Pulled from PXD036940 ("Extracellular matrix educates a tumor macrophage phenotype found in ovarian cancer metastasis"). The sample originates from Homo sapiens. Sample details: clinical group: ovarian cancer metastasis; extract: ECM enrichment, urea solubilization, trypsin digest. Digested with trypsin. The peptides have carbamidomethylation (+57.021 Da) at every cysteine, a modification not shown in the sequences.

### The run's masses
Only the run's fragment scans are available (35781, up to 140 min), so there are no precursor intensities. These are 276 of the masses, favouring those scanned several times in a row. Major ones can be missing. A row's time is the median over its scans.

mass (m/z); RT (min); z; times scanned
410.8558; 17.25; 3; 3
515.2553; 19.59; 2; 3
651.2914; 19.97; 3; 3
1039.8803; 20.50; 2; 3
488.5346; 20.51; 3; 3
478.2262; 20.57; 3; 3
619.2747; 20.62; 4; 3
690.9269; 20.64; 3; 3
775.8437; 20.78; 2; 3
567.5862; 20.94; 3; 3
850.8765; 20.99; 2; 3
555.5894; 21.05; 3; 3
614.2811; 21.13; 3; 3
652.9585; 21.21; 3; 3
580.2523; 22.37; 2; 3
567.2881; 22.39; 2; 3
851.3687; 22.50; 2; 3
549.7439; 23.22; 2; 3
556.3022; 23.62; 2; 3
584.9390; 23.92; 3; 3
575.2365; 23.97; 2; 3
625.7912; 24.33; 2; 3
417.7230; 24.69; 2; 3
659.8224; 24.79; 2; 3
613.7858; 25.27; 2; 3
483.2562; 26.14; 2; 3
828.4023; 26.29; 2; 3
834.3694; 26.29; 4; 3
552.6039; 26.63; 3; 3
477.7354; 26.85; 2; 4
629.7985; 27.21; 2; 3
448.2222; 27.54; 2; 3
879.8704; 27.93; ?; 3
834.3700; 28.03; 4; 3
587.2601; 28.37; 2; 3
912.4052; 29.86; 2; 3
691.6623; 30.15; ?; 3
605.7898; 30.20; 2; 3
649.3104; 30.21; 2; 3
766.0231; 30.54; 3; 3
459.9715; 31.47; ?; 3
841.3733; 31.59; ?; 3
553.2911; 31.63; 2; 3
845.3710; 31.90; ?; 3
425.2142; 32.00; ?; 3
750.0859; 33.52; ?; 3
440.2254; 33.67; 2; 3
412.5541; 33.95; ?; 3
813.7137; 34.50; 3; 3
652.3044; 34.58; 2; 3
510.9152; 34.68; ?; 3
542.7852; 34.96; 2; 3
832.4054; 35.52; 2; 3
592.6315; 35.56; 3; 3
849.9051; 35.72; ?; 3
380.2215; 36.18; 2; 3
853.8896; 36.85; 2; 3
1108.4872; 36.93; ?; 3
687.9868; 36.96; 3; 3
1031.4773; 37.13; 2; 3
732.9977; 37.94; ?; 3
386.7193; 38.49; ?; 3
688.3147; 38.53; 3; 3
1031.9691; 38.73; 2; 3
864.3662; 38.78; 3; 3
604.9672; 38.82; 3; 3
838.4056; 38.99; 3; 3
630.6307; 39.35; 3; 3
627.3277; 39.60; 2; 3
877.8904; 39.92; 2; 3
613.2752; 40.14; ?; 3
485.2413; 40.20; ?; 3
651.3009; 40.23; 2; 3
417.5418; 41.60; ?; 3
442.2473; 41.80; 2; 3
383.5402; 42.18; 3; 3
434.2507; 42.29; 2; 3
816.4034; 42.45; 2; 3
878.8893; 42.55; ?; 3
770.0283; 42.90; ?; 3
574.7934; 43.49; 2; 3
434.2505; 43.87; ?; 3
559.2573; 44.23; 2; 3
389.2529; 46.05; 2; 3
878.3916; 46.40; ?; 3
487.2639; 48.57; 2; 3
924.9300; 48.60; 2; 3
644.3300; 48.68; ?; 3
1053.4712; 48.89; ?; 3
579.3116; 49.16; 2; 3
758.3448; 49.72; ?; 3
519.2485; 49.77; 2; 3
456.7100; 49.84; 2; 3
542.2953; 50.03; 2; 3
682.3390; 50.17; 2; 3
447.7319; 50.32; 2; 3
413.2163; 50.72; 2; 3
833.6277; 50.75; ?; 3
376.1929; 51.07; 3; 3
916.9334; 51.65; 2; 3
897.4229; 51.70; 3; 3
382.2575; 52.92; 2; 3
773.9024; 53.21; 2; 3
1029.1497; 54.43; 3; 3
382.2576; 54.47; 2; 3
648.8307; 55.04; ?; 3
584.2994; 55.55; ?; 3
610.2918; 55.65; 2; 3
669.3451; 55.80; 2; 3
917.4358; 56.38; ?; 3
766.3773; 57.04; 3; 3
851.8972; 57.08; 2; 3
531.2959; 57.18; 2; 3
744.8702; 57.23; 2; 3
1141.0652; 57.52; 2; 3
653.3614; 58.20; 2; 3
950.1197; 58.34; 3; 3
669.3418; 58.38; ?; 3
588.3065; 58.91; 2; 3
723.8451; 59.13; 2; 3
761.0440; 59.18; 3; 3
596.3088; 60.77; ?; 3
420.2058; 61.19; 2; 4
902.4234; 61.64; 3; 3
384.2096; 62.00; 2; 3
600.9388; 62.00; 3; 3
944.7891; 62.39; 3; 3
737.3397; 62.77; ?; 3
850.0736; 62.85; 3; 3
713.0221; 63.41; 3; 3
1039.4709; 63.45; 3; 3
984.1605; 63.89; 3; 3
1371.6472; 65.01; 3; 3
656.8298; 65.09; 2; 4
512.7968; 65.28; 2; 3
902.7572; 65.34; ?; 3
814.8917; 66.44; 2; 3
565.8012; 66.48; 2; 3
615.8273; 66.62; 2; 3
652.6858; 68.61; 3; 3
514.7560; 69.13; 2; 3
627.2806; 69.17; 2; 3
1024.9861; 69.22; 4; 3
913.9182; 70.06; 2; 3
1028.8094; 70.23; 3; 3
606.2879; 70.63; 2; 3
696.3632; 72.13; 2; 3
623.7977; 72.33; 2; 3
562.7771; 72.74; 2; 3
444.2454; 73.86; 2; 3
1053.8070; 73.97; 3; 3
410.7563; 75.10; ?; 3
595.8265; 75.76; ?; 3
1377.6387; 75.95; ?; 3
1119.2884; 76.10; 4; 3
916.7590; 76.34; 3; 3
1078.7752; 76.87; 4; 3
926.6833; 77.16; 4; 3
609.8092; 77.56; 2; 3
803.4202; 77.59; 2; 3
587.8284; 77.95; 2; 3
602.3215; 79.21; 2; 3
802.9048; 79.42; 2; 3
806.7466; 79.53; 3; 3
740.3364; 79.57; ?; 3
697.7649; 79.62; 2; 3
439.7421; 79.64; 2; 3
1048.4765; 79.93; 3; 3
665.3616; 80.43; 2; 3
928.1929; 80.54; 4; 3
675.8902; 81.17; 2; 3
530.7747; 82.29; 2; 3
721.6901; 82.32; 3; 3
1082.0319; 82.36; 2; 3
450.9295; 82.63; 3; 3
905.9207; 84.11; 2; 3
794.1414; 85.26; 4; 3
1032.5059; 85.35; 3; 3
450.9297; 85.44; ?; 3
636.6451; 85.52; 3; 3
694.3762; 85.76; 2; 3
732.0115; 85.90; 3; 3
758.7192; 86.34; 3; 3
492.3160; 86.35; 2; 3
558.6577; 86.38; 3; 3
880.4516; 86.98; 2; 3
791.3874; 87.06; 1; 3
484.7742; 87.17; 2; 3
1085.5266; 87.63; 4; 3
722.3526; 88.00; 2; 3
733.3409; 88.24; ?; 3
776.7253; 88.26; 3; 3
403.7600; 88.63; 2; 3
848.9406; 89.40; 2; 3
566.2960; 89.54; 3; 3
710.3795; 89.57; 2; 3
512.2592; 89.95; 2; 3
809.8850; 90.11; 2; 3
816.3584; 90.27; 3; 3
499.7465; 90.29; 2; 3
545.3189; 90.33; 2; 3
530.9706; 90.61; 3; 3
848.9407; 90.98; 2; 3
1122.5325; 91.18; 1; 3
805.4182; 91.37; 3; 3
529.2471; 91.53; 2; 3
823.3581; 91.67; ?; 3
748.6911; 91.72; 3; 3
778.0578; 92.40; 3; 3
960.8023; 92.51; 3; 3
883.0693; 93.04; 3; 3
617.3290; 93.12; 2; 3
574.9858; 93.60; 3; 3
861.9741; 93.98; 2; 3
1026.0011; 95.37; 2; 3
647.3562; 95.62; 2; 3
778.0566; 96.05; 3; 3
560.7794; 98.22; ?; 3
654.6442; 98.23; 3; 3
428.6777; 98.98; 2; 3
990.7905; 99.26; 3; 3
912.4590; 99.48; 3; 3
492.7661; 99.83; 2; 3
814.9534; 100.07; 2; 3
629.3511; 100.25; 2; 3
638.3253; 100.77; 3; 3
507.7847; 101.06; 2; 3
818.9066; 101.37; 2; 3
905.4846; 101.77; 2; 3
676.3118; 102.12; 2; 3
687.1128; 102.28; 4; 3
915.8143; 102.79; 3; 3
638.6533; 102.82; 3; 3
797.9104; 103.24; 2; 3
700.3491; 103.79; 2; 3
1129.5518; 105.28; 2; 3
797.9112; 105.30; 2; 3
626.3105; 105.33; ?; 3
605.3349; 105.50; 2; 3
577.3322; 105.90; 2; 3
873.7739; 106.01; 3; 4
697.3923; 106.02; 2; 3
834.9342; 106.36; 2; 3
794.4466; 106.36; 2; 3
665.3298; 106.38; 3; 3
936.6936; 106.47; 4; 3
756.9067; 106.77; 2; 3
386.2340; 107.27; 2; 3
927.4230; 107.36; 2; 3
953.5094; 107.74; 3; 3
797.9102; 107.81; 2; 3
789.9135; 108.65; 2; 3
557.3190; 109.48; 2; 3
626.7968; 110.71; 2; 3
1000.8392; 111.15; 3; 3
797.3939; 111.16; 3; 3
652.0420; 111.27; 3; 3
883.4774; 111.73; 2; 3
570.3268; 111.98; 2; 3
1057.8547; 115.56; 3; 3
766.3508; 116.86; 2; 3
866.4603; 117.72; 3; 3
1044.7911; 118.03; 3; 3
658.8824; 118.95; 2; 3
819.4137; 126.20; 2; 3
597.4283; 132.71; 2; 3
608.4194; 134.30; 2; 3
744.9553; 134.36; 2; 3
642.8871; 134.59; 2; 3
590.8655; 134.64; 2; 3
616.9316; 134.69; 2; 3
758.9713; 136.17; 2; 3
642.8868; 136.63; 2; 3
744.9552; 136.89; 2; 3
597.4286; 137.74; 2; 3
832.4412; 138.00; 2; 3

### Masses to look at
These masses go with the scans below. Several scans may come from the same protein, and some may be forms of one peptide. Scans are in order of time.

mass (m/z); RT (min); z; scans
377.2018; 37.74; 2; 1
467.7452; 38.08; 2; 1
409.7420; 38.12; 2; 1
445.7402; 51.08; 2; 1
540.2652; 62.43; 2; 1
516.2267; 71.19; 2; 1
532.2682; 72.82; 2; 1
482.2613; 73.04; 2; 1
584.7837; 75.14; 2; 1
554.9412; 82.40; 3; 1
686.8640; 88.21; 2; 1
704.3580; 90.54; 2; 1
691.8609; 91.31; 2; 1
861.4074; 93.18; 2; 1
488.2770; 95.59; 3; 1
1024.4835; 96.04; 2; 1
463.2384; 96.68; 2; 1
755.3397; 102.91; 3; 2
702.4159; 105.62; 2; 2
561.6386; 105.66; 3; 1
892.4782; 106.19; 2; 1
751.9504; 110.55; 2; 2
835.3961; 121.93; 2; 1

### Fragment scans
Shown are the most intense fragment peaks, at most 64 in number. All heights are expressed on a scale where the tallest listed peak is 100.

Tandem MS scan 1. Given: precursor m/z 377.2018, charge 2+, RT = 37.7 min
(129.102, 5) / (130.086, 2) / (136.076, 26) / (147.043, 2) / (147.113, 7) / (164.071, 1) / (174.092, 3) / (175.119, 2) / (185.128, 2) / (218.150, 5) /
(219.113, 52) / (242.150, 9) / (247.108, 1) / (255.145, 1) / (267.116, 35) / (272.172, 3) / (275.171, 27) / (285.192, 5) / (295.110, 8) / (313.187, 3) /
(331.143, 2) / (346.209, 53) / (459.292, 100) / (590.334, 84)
Assigned peaks: 147.113 -> y1 | 218.150 -> y2 | 275.171 -> y3 | 346.209 -> y4 | 459.292 -> y5 | 590.334 -> y6 | 295.110 -> b2 | 129.102 -> y1-H2O | 130.086 -> y1-NH3 | 267.116 -> a2 | 185.128 -> internal IA | 242.150 -> internal IAG | 313.187 -> internal IAGA | 136.076 -> Imm-Y
Match: YMIAGAK
Chance of being right: 99%
Source protein: Myosin-11 (MYH11, P35749)

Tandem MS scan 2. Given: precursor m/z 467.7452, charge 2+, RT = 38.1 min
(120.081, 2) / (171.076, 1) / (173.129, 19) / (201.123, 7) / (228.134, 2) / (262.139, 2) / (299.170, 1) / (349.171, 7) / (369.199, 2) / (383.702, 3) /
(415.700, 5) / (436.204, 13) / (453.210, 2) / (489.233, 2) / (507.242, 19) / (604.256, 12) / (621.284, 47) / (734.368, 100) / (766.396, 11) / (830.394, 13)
Assigned peaks: 262.139 -> y2 | 349.171 -> y3 | 436.204 -> y4 | 507.242 -> y5 | 621.284 -> y6 | 734.368 -> y7 | 201.123 -> b2 | 489.233 -> y5-H2O | 604.256 -> y6-NH3 | 173.129 -> a2 | 228.134 -> internal LN | 299.170 -> internal LNA
Match: SLLNASSDK
Chance of being right: 99%
Source protein: Myosin-11 (MYH11, P35749)

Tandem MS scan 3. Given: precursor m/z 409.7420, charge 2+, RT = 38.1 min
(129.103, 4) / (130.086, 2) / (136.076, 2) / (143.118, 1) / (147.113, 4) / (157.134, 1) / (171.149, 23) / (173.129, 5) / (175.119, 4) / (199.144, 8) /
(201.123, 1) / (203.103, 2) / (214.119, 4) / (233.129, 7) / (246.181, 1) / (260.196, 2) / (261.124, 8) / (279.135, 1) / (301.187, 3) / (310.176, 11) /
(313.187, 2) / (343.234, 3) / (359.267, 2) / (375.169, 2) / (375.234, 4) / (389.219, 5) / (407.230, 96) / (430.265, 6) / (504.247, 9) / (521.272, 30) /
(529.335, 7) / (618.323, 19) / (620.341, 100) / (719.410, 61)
Assigned peaks: 147.113 -> y1 | 310.176 -> y2 | 407.230 -> y3 | 521.272 -> y4 | 620.341 -> y5 | 719.410 -> y6 | 199.144 -> b2 | 129.103 -> y1-H2O | 130.086 -> y1-NH3 | 389.219 -> y3-H2O | 504.247 -> y4-NH3 | 171.149 -> a2 | 214.119 -> internal VN | 233.129 -> internal PY-CO | 261.124 -> internal PY | 313.187 -> internal VVN | 375.169 -> internal NPY | 136.076 -> Imm-Y
Match: VVVNPYK
Chance of being right: 99%
Source protein: Myosin-11 (MYH11, P35749)

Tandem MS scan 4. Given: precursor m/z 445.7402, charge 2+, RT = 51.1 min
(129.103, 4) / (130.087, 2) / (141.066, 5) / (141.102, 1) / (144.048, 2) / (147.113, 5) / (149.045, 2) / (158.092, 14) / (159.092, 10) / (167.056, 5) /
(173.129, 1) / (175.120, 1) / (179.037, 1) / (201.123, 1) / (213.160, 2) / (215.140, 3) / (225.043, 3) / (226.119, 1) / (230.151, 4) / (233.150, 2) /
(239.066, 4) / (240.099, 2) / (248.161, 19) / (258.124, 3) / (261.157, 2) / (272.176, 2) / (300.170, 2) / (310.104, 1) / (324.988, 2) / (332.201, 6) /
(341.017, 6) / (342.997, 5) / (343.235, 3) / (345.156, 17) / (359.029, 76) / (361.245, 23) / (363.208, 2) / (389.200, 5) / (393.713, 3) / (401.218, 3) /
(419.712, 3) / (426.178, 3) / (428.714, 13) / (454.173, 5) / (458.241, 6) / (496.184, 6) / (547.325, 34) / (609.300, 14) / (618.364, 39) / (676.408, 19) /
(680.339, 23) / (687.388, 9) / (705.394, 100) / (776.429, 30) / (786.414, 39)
Assigned peaks: 147.113 -> y1 | 248.161 -> y2 | 361.245 -> y3 | 547.325 -> y4 | 618.364 -> y5 | 705.394 -> y6 | 776.429 -> y7 | 129.103 -> y1-H2O | 130.087 -> y1-NH3 | 230.151 -> y2-H2O | 343.235 -> y3-H2O | 687.388 -> y6-H2O | 158.092 -> a2 | 215.140 -> internal LT | 258.124 -> internal AW | 272.176 -> internal WL-CO | 300.170 -> internal WL | 345.156 -> internal SAW | 401.218 -> internal WLT | 458.241 -> internal SAWL | 159.092 -> Imm-W
Match: NASAWLTK
Chance of being right: 99%
Source protein: Myosin-11 (MYH11, P35749)

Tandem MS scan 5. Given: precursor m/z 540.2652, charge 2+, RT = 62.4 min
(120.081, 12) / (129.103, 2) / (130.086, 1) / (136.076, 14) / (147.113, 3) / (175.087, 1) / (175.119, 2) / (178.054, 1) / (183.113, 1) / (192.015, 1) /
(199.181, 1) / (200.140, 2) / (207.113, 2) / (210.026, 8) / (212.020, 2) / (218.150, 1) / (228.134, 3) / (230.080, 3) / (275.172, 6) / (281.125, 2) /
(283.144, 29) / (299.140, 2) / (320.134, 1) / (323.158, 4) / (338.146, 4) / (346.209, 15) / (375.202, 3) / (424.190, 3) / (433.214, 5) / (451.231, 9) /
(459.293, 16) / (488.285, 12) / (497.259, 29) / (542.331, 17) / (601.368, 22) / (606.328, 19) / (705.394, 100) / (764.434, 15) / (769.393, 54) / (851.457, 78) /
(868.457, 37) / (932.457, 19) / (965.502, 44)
Compared with scan 1, the neutral mass is about 326.13 Da heavier. The peaks in common include that scan's y1, y2, y3, y4 and y5.
Assigned peaks: 147.113 -> y1 | 218.150 -> y2 | 275.172 -> y3 | 346.209 -> y4 | 459.293 -> y5 | 606.328 -> y6 | 769.393 -> y7 | 932.457 -> y8 | 129.103 -> y1-H2O | 130.086 -> y1-NH3 | 200.140 -> y2-H2O | 542.331 -> y6-CH4SO | 705.394 -> y7-CH4SO | 868.457 -> y8-CH4SO | 283.144 -> a2 | 424.190 -> internal YM[+15.9949]I | 120.081 -> Imm-F | 136.076 -> Imm-Y
Match: FYYM[+15.9949]IAGAK
Chance of being right: 99%
Source protein: Myosin-11 (MYH11, P35749)

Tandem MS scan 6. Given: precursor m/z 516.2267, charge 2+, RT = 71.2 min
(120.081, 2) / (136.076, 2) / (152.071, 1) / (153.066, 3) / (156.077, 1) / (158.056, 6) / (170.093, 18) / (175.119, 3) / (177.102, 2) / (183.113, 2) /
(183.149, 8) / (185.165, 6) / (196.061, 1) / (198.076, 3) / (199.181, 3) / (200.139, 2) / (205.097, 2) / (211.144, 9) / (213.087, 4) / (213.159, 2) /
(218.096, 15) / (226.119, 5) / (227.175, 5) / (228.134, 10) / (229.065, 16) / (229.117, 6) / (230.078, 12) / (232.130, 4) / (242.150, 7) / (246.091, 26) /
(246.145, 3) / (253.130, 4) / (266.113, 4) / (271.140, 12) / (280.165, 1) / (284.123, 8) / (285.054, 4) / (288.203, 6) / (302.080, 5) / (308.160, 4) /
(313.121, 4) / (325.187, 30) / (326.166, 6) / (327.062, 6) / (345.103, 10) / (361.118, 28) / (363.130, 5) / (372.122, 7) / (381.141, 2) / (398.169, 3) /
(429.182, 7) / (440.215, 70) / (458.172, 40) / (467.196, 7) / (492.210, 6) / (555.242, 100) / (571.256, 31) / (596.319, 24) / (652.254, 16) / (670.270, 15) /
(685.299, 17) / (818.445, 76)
Assigned peaks: 232.130 -> y2 | 246.091 -> b2 | 361.118 -> b3 | 458.172 -> b4 | 571.256 -> b5 | 685.299 -> b6 | 229.065 -> b2-NH3 | 218.096 -> a2 | 325.187 -> internal PLN | 440.215 -> internal DPLN
Match: NMDPLNDNV
Chance of being right: 98%
Source protein: Myosin-11 (MYH11, P35749) (or a close relative)

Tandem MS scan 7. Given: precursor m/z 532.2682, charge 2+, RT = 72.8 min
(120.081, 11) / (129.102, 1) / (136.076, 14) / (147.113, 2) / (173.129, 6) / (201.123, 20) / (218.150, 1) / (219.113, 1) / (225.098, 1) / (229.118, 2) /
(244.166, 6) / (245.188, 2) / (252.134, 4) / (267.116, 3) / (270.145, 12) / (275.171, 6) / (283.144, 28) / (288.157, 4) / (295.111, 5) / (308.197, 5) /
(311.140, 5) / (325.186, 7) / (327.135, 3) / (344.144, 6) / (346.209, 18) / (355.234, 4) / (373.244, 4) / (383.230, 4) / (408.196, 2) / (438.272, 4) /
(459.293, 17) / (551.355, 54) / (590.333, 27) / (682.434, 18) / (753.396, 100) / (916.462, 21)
Relative to scan 5, this peptide measures about 15.99 Da lighter. Recurring here: that scan's y1, y2, y3, y4 and y5. Moved by the same mass: scan 5's y6 to 590.333, y7 to 753.396, y8 to 916.462.
Assigned peaks: 147.113 -> y1 | 218.150 -> y2 | 275.171 -> y3 | 346.209 -> y4 | 459.293 -> y5 | 590.333 -> y6 | 753.396 -> y7 | 916.462 -> y8 | 311.140 -> b2 | 129.102 -> y1-H2O | 201.123 -> y2-NH3 | 283.144 -> a2 | 267.116 -> internal YM-CO | 295.111 -> internal YM | 327.135 -> internal YY | 408.196 -> internal YMI | 120.081 -> Imm-F | 136.076 -> Imm-Y
Match: FYYMIAGAK
Chance of being right: 99%
Source protein: Myosin-11 (MYH11, P35749)

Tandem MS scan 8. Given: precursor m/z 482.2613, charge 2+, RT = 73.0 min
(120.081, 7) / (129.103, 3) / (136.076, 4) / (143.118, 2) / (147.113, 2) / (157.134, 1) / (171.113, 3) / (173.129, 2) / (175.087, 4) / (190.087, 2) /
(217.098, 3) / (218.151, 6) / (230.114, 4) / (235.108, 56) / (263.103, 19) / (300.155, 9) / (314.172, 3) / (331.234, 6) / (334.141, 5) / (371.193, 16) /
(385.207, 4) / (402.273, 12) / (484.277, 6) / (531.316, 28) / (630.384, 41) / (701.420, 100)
Assigned peaks: 147.113 -> y1 | 218.151 -> y2 | 331.234 -> y3 | 402.273 -> y4 | 531.316 -> y5 | 630.384 -> y6 | 701.420 -> y7 | 263.103 -> b2 | 334.141 -> b3 | 129.103 -> y1-H2O | 235.108 -> a2 | 143.118 -> internal AV-CO | 171.113 -> internal AV | 300.155 -> internal AVE | 314.172 -> internal EAL | 371.193 -> internal AVEA | 385.207 -> internal EALA | 120.081 -> Imm-F
Match: DFAVEALAK
Chance of being right: 99%
Source protein: Myosin-11 (MYH11, P35749) (or a close relative)

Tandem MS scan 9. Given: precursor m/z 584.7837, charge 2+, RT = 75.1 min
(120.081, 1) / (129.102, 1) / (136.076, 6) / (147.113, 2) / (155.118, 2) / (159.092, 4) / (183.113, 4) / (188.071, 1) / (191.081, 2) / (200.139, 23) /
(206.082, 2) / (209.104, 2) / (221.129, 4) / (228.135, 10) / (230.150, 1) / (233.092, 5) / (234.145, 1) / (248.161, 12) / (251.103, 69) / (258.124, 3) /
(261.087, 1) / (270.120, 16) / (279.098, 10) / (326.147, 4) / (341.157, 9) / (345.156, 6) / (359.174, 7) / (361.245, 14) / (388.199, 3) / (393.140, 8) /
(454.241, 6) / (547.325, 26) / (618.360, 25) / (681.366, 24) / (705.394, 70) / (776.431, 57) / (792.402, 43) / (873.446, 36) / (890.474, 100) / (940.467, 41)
Compared with scan 4, the neutral mass is about 278.09 Da heavier. The peaks in common include scan 4's y1, y2, y3, y4, y5, y6 and y7.
Assigned peaks: 147.113 -> y1 | 248.161 -> y2 | 361.245 -> y3 | 547.325 -> y4 | 618.360 -> y5 | 705.394 -> y6 | 776.431 -> y7 | 890.474 -> y8 | 279.098 -> b2 | 393.140 -> b3 | 129.102 -> y1-H2O | 230.150 -> y2-H2O | 873.446 -> y8-NH3 | 261.087 -> b2-H2O | 251.103 -> a2 | 258.124 -> internal AW | 345.156 -> internal SAW | 136.076 -> Imm-Y | 159.092 -> Imm-W
Match: DYNASAWLTK
Chance of being right: 99%
Source protein: Myosin-11 (MYH11, P35749)

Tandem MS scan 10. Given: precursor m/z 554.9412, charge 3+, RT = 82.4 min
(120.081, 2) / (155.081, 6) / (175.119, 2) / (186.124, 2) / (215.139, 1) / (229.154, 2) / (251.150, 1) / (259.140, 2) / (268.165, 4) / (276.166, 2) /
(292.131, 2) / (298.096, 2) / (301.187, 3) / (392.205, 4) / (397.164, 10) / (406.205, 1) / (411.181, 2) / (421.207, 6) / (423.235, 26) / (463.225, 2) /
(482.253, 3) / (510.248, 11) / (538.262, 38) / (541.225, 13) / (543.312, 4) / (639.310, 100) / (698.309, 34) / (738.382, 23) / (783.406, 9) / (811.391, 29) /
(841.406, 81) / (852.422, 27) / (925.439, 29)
Assigned peaks: 175.119 -> y1 | 276.166 -> y2 | 423.235 -> y3 | 538.262 -> y4 | 639.310 -> y5 | 738.382 -> y6 | 852.422 -> y7 | 397.164 -> b3 | 510.248 -> b4 | 698.309 -> b6 | 811.391 -> b7 | 406.205 -> b7²⁺ | 925.439 -> b8 | 463.225 -> b8²⁺ | 259.140 -> y2-NH3 | 482.253 -> a4 | 783.406 -> a7 | 251.150 -> internal HL | 298.096 -> internal CH | 411.181 -> internal CHL | 120.081 -> Imm-F
Match: VCHLMGINVTDFTR
Chance of being right: 99%
Source protein: Myosin-11 (MYH11, P35749)

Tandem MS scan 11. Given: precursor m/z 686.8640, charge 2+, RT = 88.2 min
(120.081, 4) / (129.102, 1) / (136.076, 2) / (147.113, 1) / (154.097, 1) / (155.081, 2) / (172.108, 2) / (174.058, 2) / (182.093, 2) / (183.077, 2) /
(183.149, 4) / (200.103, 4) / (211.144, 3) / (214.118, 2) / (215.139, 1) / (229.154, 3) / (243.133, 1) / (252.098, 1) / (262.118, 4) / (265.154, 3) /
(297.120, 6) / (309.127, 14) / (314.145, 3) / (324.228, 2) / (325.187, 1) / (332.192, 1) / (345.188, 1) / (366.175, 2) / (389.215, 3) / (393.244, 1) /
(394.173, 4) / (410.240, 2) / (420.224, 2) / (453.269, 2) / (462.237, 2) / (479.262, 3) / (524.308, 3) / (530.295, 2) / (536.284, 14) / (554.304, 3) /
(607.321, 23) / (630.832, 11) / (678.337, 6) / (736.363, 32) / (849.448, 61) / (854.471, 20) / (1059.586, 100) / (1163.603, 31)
Assigned peaks: 147.113 -> y1 | 332.192 -> y3 | 389.215 -> y4 | 536.284 -> y5 | 607.321 -> y6 | 736.363 -> y7 | 849.448 -> y8 | 1059.586 -> y10 | 530.295 -> y10²⁺ | 200.103 -> b2 | 314.145 -> b3 | 129.102 -> y1-H2O | 182.093 -> b2-H2O | 183.077 -> b2-NH3 | 297.120 -> b3-NH3 | 394.173 -> b4-NH3 | 172.108 -> a2 | 183.149 -> internal PI-CO | 211.144 -> internal PI | 215.139 -> internal LE-CO | 243.133 -> internal LE | 324.228 -> internal PIL | 325.187 -> internal NPI | 453.269 -> internal PILE | 524.308 -> internal PILEA | 120.081 -> Imm-F
Match: QANPILEAFGNAK
Chance of being right: 75%
Lower-ranked matches: QANPLLEAFGNAK (20%)
These differ only by I and L, which have the same mass.
Source protein: Myosin-11 (MYH11, P35749) (or a close relative)

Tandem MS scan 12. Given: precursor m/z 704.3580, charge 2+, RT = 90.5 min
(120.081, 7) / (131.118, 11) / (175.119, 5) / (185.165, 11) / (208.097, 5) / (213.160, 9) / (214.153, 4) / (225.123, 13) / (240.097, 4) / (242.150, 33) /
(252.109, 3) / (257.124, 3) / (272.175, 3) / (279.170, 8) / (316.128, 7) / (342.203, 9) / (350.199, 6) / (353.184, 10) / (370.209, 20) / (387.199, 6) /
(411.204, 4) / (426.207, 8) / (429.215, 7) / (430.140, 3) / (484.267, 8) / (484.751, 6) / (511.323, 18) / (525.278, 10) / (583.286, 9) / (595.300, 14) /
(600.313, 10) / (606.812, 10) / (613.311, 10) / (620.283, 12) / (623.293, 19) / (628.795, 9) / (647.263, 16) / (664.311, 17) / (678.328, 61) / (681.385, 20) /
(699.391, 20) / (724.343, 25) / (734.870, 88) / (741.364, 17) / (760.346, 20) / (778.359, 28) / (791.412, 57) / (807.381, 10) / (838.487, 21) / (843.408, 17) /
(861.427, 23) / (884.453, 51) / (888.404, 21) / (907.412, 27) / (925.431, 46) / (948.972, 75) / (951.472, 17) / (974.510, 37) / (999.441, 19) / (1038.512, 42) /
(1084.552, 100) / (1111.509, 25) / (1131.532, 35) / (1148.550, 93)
Assigned peaks: 279.170 -> y2 | 426.207 -> y3 | 664.311 -> y5 | 778.359 -> y6 | 925.431 -> y7 | 1038.512 -> y8 | 242.150 -> b2 | 370.209 -> b3 | 600.313 -> y5-CH4SO | 760.346 -> y6-H2O | 861.427 -> y7-CH4SO | 907.412 -> y7-H2O | 974.510 -> y8-CH4SO | 1148.550 -> y9-H2O | 225.123 -> b2-NH3 | 353.184 -> b3-NH3 | 214.153 -> a2 | 120.081 -> Imm-F
Match: LQQLFNHTM[+15.9949]FI
Chance of being right: 98%
Source protein: Myosin-11 (MYH11, P35749) (or a close relative)

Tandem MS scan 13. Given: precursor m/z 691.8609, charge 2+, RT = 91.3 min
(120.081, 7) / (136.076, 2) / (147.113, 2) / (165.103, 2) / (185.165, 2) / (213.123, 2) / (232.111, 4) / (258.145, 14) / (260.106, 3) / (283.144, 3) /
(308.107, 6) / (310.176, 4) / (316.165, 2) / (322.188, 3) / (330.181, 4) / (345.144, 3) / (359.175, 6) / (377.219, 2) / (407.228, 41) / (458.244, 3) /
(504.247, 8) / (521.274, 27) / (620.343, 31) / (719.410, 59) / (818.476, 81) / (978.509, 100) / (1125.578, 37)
Relative to scan 3, this peptide measures about 564.24 Da heavier. The peaks in common include scan 3's y1, y2, y3, y4, y5 and y6.
Assigned peaks: 147.113 -> y1 | 310.176 -> y2 | 407.228 -> y3 | 521.274 -> y4 | 620.343 -> y5 | 719.410 -> y6 | 818.476 -> y7 | 978.509 -> y8 | 1125.578 -> y9 | 258.145 -> b3 | 504.247 -> y4-NH3 | 232.111 -> internal CV-CO | 260.106 -> internal CV | 308.107 -> internal FC | 359.175 -> internal CVV | 458.244 -> internal CVVV | 120.081 -> Imm-F | 136.076 -> Imm-Y
Match: SGLFCVVVNPYK
Chance of being right: 99%
Source protein: Myosin-11 (MYH11, P35749)

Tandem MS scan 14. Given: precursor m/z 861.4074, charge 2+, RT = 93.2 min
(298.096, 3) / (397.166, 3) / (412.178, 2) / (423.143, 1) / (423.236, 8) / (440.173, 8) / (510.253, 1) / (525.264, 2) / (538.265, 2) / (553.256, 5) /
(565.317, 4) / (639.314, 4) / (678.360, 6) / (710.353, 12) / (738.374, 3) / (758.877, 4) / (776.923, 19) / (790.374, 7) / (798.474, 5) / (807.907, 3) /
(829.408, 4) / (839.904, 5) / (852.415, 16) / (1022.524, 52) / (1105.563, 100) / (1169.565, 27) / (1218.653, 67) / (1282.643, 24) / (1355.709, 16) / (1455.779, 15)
Compared with scan 10, this peptide measures about 59.00 Da heavier. The peaks in common include scan 10's y3, y4, y5, y6 and y7.
Assigned peaks: 423.236 -> y3 | 538.265 -> y4 | 639.314 -> y5 | 738.374 -> y6 | 852.415 -> y7 | 1022.524 -> y9 | 1169.565 -> y10 | 1282.643 -> y11 | 710.353 -> y12²⁺ | 790.374 -> y13²⁺ | 440.173 -> b3 | 553.256 -> b4 | 1105.563 -> y10-CH4SO | 1218.653 -> y11-CH4SO | 1355.709 -> y12-CH4SO | 678.360 -> y12-CH4SO²⁺ | 412.178 -> a3 | 525.264 -> a4 | 829.408 -> parent-CH4SO²⁺
Match: [+43.0058]-VCHLM[+15.9949]GINVTDFTR
Chance of being right: 85%
Source protein: Myosin-11 (MYH11, P35749)

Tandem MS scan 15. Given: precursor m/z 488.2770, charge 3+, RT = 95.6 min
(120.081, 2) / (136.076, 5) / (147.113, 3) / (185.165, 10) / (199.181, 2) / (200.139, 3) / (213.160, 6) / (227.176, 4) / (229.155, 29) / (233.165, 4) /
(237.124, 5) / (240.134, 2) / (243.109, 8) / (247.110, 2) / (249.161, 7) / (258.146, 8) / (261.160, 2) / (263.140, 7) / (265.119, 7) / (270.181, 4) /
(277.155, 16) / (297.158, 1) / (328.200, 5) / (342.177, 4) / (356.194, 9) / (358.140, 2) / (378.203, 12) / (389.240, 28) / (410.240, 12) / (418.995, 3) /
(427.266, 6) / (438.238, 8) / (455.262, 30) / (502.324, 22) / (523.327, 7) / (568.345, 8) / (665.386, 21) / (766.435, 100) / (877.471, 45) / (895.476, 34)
Assigned peaks: 147.113 -> y1 | 389.240 -> y3 | 502.324 -> y4 | 665.386 -> y5 | 766.435 -> y6 | 895.476 -> y7 | 213.160 -> b2 | 270.181 -> b3 | 455.262 -> b5 | 568.345 -> b6 | 258.146 -> y2-H2O | 877.471 -> y7-H2O | 438.238 -> b5-NH3 | 185.165 -> a2 | 427.266 -> a5 | 199.181 -> internal LL-CO | 227.176 -> internal LL | 237.124 -> internal TY-CO | 243.109 -> internal GAN | 247.110 -> internal TY-H2O | 249.161 -> internal YL-CO | 265.119 -> internal TY | 277.155 -> internal YL | 342.177 -> internal VGAN | 356.194 -> internal GANI | 378.203 -> internal TYL | 136.076 -> Imm-Y
Match: IVGANIETYLLEK
Chance of being right: 99%
Source protein: Myosin-11 (MYH11, P35749) (or a close relative)

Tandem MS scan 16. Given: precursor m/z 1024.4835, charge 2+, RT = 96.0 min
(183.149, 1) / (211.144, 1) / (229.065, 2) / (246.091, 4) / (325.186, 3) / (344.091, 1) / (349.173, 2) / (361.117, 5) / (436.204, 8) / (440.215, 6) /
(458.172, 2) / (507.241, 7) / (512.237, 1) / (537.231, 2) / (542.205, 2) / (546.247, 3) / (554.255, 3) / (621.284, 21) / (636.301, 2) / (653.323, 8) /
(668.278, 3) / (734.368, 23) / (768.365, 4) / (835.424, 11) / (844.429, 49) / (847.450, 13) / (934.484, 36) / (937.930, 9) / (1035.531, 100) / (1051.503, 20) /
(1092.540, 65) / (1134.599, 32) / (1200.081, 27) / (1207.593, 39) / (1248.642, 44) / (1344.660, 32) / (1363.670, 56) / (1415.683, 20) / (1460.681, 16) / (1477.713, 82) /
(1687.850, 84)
Relative to scan 6, this peptide measures about 1016.51 Da heavier. The peaks in common include scan 6's b2, b3 and b4. Shifted by that mass: that scan's y2 to 1248.642 (y12 here).
Assigned peaks: 349.173 -> y3 | 436.204 -> y4 | 507.241 -> y5 | 621.284 -> y6 | 734.368 -> y7 | 847.450 -> y8 | 934.484 -> y9 | 1035.531 -> y10 | 1134.599 -> y11 | 1248.642 -> y12 | 1363.670 -> y13 | 1477.713 -> y14 | 1687.850 -> y16 | 844.429 -> y16²⁺ | 246.091 -> b2 | 361.117 -> b3 | 458.172 -> b4 | 1460.681 -> y14-NH3 | 835.424 -> y16-H2O²⁺ | 229.065 -> b2-NH3 | 344.091 -> b3-NH3 | 668.278 -> b6-NH3 | 183.149 -> internal PL-CO | 211.144 -> internal PL | 325.186 -> internal PLN | 440.215 -> internal DPLN | 554.255 -> internal PLNDN | 653.323 -> internal PLNDNV
Match: NMDPLNDNVTSLLNASSDK
Chance of being right: 99%
Source protein: Myosin-11 (MYH11, P35749)

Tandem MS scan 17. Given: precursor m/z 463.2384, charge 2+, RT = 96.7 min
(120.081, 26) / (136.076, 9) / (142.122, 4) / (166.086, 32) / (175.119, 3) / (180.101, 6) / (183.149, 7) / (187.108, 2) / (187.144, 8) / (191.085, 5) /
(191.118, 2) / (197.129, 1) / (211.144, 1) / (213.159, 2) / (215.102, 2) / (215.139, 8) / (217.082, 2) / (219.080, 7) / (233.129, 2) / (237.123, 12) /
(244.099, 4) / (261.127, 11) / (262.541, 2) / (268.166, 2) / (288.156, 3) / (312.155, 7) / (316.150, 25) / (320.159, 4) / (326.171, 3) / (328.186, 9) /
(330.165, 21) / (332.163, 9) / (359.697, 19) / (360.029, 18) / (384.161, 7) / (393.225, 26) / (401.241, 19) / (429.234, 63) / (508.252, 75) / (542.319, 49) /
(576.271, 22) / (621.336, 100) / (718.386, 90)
Assigned peaks: 166.086 -> y1 | 237.123 -> y2 | 384.161 -> y3 | 215.139 -> b2 | 330.165 -> b3 | 429.234 -> b4 | 542.319 -> b5 | 320.159 -> y3-CH4SO | 197.129 -> b2-H2O | 312.155 -> b3-H2O | 187.144 -> a2 | 401.241 -> a4 | 316.150 -> internal TDV | 328.186 -> internal DVI | 332.163 -> internal IM[+15.9949]A | 120.081 -> Imm-F
Match: ITDVIM[+15.9949]AF
Chance of being right: 99%
Source protein: Myosin-11 (MYH11, P35749)

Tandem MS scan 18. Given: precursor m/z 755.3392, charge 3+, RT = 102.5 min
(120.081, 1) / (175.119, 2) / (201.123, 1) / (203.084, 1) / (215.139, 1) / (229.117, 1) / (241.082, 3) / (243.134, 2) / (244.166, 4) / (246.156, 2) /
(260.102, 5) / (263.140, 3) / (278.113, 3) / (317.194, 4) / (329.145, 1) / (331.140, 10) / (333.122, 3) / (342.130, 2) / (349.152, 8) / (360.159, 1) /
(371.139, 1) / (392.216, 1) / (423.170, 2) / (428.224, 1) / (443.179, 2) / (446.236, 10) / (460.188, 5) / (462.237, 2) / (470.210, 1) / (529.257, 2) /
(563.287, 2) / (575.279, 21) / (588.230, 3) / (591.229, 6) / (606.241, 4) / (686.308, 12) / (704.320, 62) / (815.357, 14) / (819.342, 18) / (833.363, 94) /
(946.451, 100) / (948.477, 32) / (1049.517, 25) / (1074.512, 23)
Assigned peaks: 175.119 -> y1 | 246.156 -> y2 | 317.194 -> y3 | 446.236 -> y4 | 575.279 -> y5 | 833.363 -> y7 | 946.451 -> y8 | 1074.512 -> y9 | 203.084 -> b2 | 331.140 -> b3 | 460.188 -> b4 | 591.229 -> b5 | 704.320 -> b6 | 819.342 -> b7 | 428.224 -> y4-H2O | 815.357 -> y7-H2O | 686.308 -> b6-H2O | 201.123 -> internal LD-CO | 215.139 -> internal LE-CO | 229.117 -> internal LD | 243.134 -> internal LE | 329.145 -> internal AQQ[+0.9840] | 360.159 -> internal MLD
Match: MAQQ[+0.9840]MLDLEEQLEEEEAAR
Chance of being right: 90%
Lower-ranked matches: MAQ[+0.9840]QMLDLEEQLEEEEAAR (5%)
Positional isomers that this scan does not fully resolve.
Source protein: Myosin-11 (MYH11, P35749)

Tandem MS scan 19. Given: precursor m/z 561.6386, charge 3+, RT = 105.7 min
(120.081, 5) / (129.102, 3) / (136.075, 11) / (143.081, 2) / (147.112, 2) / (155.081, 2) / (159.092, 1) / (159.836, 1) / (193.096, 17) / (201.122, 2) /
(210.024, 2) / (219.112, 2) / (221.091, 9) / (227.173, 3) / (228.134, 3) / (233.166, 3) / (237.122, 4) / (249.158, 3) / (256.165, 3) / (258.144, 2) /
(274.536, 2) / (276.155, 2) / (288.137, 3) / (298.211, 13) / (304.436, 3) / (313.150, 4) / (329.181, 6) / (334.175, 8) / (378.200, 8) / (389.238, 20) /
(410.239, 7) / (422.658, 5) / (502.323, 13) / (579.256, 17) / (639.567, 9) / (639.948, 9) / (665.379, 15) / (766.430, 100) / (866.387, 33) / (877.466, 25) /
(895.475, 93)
Compared with scan 15, this peptide measures about 220.08 Da heavier. Recurring here: that scan's y1, y3, y4, y5, y6 and y7.
Assigned peaks: 147.112 -> y1 | 276.155 -> y2 | 389.238 -> y3 | 502.323 -> y4 | 665.379 -> y5 | 766.430 -> y6 | 895.475 -> y7 | 221.091 -> b2 | 334.175 -> b3 | 129.102 -> y1-H2O | 258.144 -> y2-H2O | 877.466 -> y7-H2O | 193.096 -> a2 | 227.173 -> internal LL | 228.134 -> internal NI | 378.200 -> internal TYL | 136.075 -> Imm-Y
Match: GYIVGANIETYLLEK
Chance of being right: 99%
Source protein: Myosin-11 (MYH11, P35749) (or a close relative)

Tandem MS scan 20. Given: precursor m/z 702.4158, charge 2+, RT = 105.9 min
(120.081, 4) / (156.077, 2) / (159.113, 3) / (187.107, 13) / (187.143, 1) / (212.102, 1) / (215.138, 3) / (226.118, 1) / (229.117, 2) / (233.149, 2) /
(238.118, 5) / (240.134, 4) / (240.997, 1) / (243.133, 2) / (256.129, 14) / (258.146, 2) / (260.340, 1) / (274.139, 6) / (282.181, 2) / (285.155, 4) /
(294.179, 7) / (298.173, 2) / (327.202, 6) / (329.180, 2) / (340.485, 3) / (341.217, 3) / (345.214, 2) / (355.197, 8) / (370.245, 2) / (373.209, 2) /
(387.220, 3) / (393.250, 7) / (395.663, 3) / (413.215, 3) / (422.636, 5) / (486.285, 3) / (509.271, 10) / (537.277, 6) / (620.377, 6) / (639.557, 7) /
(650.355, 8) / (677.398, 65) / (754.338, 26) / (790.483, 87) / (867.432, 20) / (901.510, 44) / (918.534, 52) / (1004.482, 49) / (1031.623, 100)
Assigned peaks: 294.179 -> y2 | 393.250 -> y3 | 620.377 -> y5 | 677.398 -> y6 | 790.483 -> y7 | 918.534 -> y8 | 1031.623 -> y9 | 187.107 -> b2 | 274.139 -> b3 | 373.209 -> b4 | 486.285 -> b5 | 901.510 -> y8-NH3 | 256.129 -> b3-H2O | 355.197 -> b4-H2O | 159.113 -> a2 | 345.214 -> a4 | 285.155 -> internal LGN | 327.202 -> internal NIV | 341.217 -> internal VLQ | 413.215 -> internal QLGN | 120.081 -> Imm-F
Match: VSSVLQLGNIVFK
Chance of being right: 99%
Source protein: Myosin-11 (MYH11, P35749)

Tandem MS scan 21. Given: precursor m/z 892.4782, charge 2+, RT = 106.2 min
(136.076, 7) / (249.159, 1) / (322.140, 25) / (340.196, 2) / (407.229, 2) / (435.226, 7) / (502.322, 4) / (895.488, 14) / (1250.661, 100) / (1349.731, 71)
Compared with scan 19, the neutral mass is about 101.05 Da heavier. Recurring here: that scan's y4 and y7. Shifted by that mass: that scan's b2 to 322.140 (b3 here), b3 to 435.226 (b4 here).
Assigned peaks: 502.322 -> y4 | 895.488 -> y7 | 1250.661 -> y11 | 1349.731 -> y12 | 322.140 -> b3 | 435.226 -> b4 | 407.229 -> a4 | 136.076 -> Imm-Y
Match: TGYIVGANIETYLLEK
Chance of being right: 90%
Source protein: Myosin-11 (MYH11, P35749) (or a close relative)

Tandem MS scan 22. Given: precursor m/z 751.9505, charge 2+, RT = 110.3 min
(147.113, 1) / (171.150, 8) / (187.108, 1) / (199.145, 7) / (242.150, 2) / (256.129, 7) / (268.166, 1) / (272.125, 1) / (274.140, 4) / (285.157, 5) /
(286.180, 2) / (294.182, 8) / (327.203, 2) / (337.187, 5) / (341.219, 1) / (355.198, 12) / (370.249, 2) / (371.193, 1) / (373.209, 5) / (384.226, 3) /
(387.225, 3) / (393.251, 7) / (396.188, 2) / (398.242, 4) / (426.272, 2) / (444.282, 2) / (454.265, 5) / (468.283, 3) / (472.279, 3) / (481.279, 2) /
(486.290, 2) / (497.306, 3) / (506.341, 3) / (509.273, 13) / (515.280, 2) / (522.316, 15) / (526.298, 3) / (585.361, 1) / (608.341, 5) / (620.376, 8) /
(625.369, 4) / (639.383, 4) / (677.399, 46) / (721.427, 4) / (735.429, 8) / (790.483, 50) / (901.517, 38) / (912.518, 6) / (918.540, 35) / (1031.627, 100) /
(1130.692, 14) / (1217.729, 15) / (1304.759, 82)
Against scan 20, the neutral mass is about 99.07 Da heavier. Shared peaks include that scan's y2, y3, y5, y6, y7, y8 and y9. Shifted by that mass: that scan's b2 to 286.180 (b3 here), b3 to 373.209 (b4 here), b4 to 472.279 (b5 here), b5 to 585.361 (b6 here).
Assigned peaks: 147.113 -> y1 | 294.182 -> y2 | 393.251 -> y3 | 620.376 -> y5 | 677.399 -> y6 | 790.483 -> y7 | 918.540 -> y8 | 1031.627 -> y9 | 1130.692 -> y10 | 1217.729 -> y11 | 1304.759 -> y12 | 199.145 -> b2 | 286.180 -> b3 | 373.209 -> b4 | 472.279 -> b5 | 585.361 -> b6 | 901.517 -> y8-NH3 | 268.166 -> b3-H2O | 355.198 -> b4-H2O | 454.265 -> b5-H2O | 171.150 -> a2 | 444.282 -> a5 | 187.108 -> internal VS | 242.150 -> internal LQ | 256.129 -> internal VSS-H2O | 274.140 -> internal VSS | 285.157 -> internal LGN | 327.203 -> internal NIV | 341.219 -> internal VLQ | 384.226 -> internal GNIV | 387.225 -> internal SSVL | 398.242 -> internal LGNI
Match: VVSSVLQLGNIVFK
Chance of being right: 99%
Source protein: Myosin-11 (MYH11, P35749)

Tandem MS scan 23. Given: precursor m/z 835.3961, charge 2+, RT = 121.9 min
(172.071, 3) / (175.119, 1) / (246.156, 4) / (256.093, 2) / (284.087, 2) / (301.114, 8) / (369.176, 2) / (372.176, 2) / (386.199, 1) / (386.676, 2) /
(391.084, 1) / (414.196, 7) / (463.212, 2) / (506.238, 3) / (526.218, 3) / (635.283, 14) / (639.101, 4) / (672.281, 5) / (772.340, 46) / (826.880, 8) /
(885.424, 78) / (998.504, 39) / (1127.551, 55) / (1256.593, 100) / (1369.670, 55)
Assigned peaks: 175.119 -> y1 | 246.156 -> y2 | 506.238 -> y4 | 635.283 -> y5 | 772.340 -> y6 | 386.676 -> y6²⁺ | 885.424 -> y7 | 998.504 -> y8 | 1127.551 -> y9 | 1256.593 -> y10 | 1369.670 -> y11 | 172.071 -> b1 | 301.114 -> b2 | 414.196 -> b3 | 672.281 -> b5 | 284.087 -> b2-NH3 | 526.218 -> b4-NH3 | 386.199 -> a3 | 826.880 -> parent-NH3²⁺ | 372.176 -> internal ELE
Match: [+43.0058]-QELEEILHEMEAR
Chance of being right: 80%
Source protein: Myosin-11 (MYH11, P35749), if the peptide is right

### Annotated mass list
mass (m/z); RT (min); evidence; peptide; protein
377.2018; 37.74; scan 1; YMIAGAK; MYH11
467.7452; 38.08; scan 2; SLLNASSDK; MYH11
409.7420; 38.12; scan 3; VVVNPYK; MYH11
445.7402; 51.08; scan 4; NASAWLTK; MYH11
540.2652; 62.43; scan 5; FYYM[+15.9949]IAGAK; MYH11
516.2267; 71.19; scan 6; NMDPLNDNV; MYH11 (or a close relative)
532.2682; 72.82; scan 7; FYYMIAGAK; MYH11
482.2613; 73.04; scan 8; DFAVEALAK; MYH11 (or a close relative)
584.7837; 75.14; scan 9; DYNASAWLTK; MYH11
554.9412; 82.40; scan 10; VCHLMGINVTDFTR; MYH11
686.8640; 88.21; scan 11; QANPILEAFGNAK (I or L uncertain); MYH11 (or a close relative)
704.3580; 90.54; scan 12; LQQLFNHTM[+15.9949]FI; MYH11 (or a close relative)
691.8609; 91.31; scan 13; SGLFCVVVNPYK; MYH11
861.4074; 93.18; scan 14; [+43.0058]-VCHLM[+15.9949]GINVTDFTR; MYH11
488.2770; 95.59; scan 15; IVGANIETYLLEK; MYH11 (or a close relative)
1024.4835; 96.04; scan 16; NMDPLNDNVTSLLNASSDK; MYH11
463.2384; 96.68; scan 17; ITDVIM[+15.9949]AF; MYH11
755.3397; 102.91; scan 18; MAQQ[+0.9840]MLDLEEQLEEEEAAR (site uncertain); MYH11
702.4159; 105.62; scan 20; VSSVLQLGNIVFK; MYH11
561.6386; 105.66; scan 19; GYIVGANIETYLLEK; MYH11 (or a close relative)
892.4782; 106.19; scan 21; TGYIVGANIETYLLEK; MYH11 (or a close relative)
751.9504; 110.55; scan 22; VVSSVLQLGNIVFK; MYH11
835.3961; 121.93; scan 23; [+43.0058]-QELEEILHEMEAR (uncertain); MYH11, if the peptide is right

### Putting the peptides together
- Scans 1, 2, 3, 4, 5, 6, 7, 8, 9, 10, 11, 12, 13, 14, 15, 16, 17, 18, 19, 20, 21 and 22: 20 peptides of Myosin-11 (MYH11, P35749). These scans cover residues 118-129, 220-232, 253-268, 284-292, 349-362, 381-394, 418-426, 483-493, 585-613, 786-793 and 948-966 of its 1972 residues. 7 of the peptides could also come from a close relative. Scan 23 may belong here too.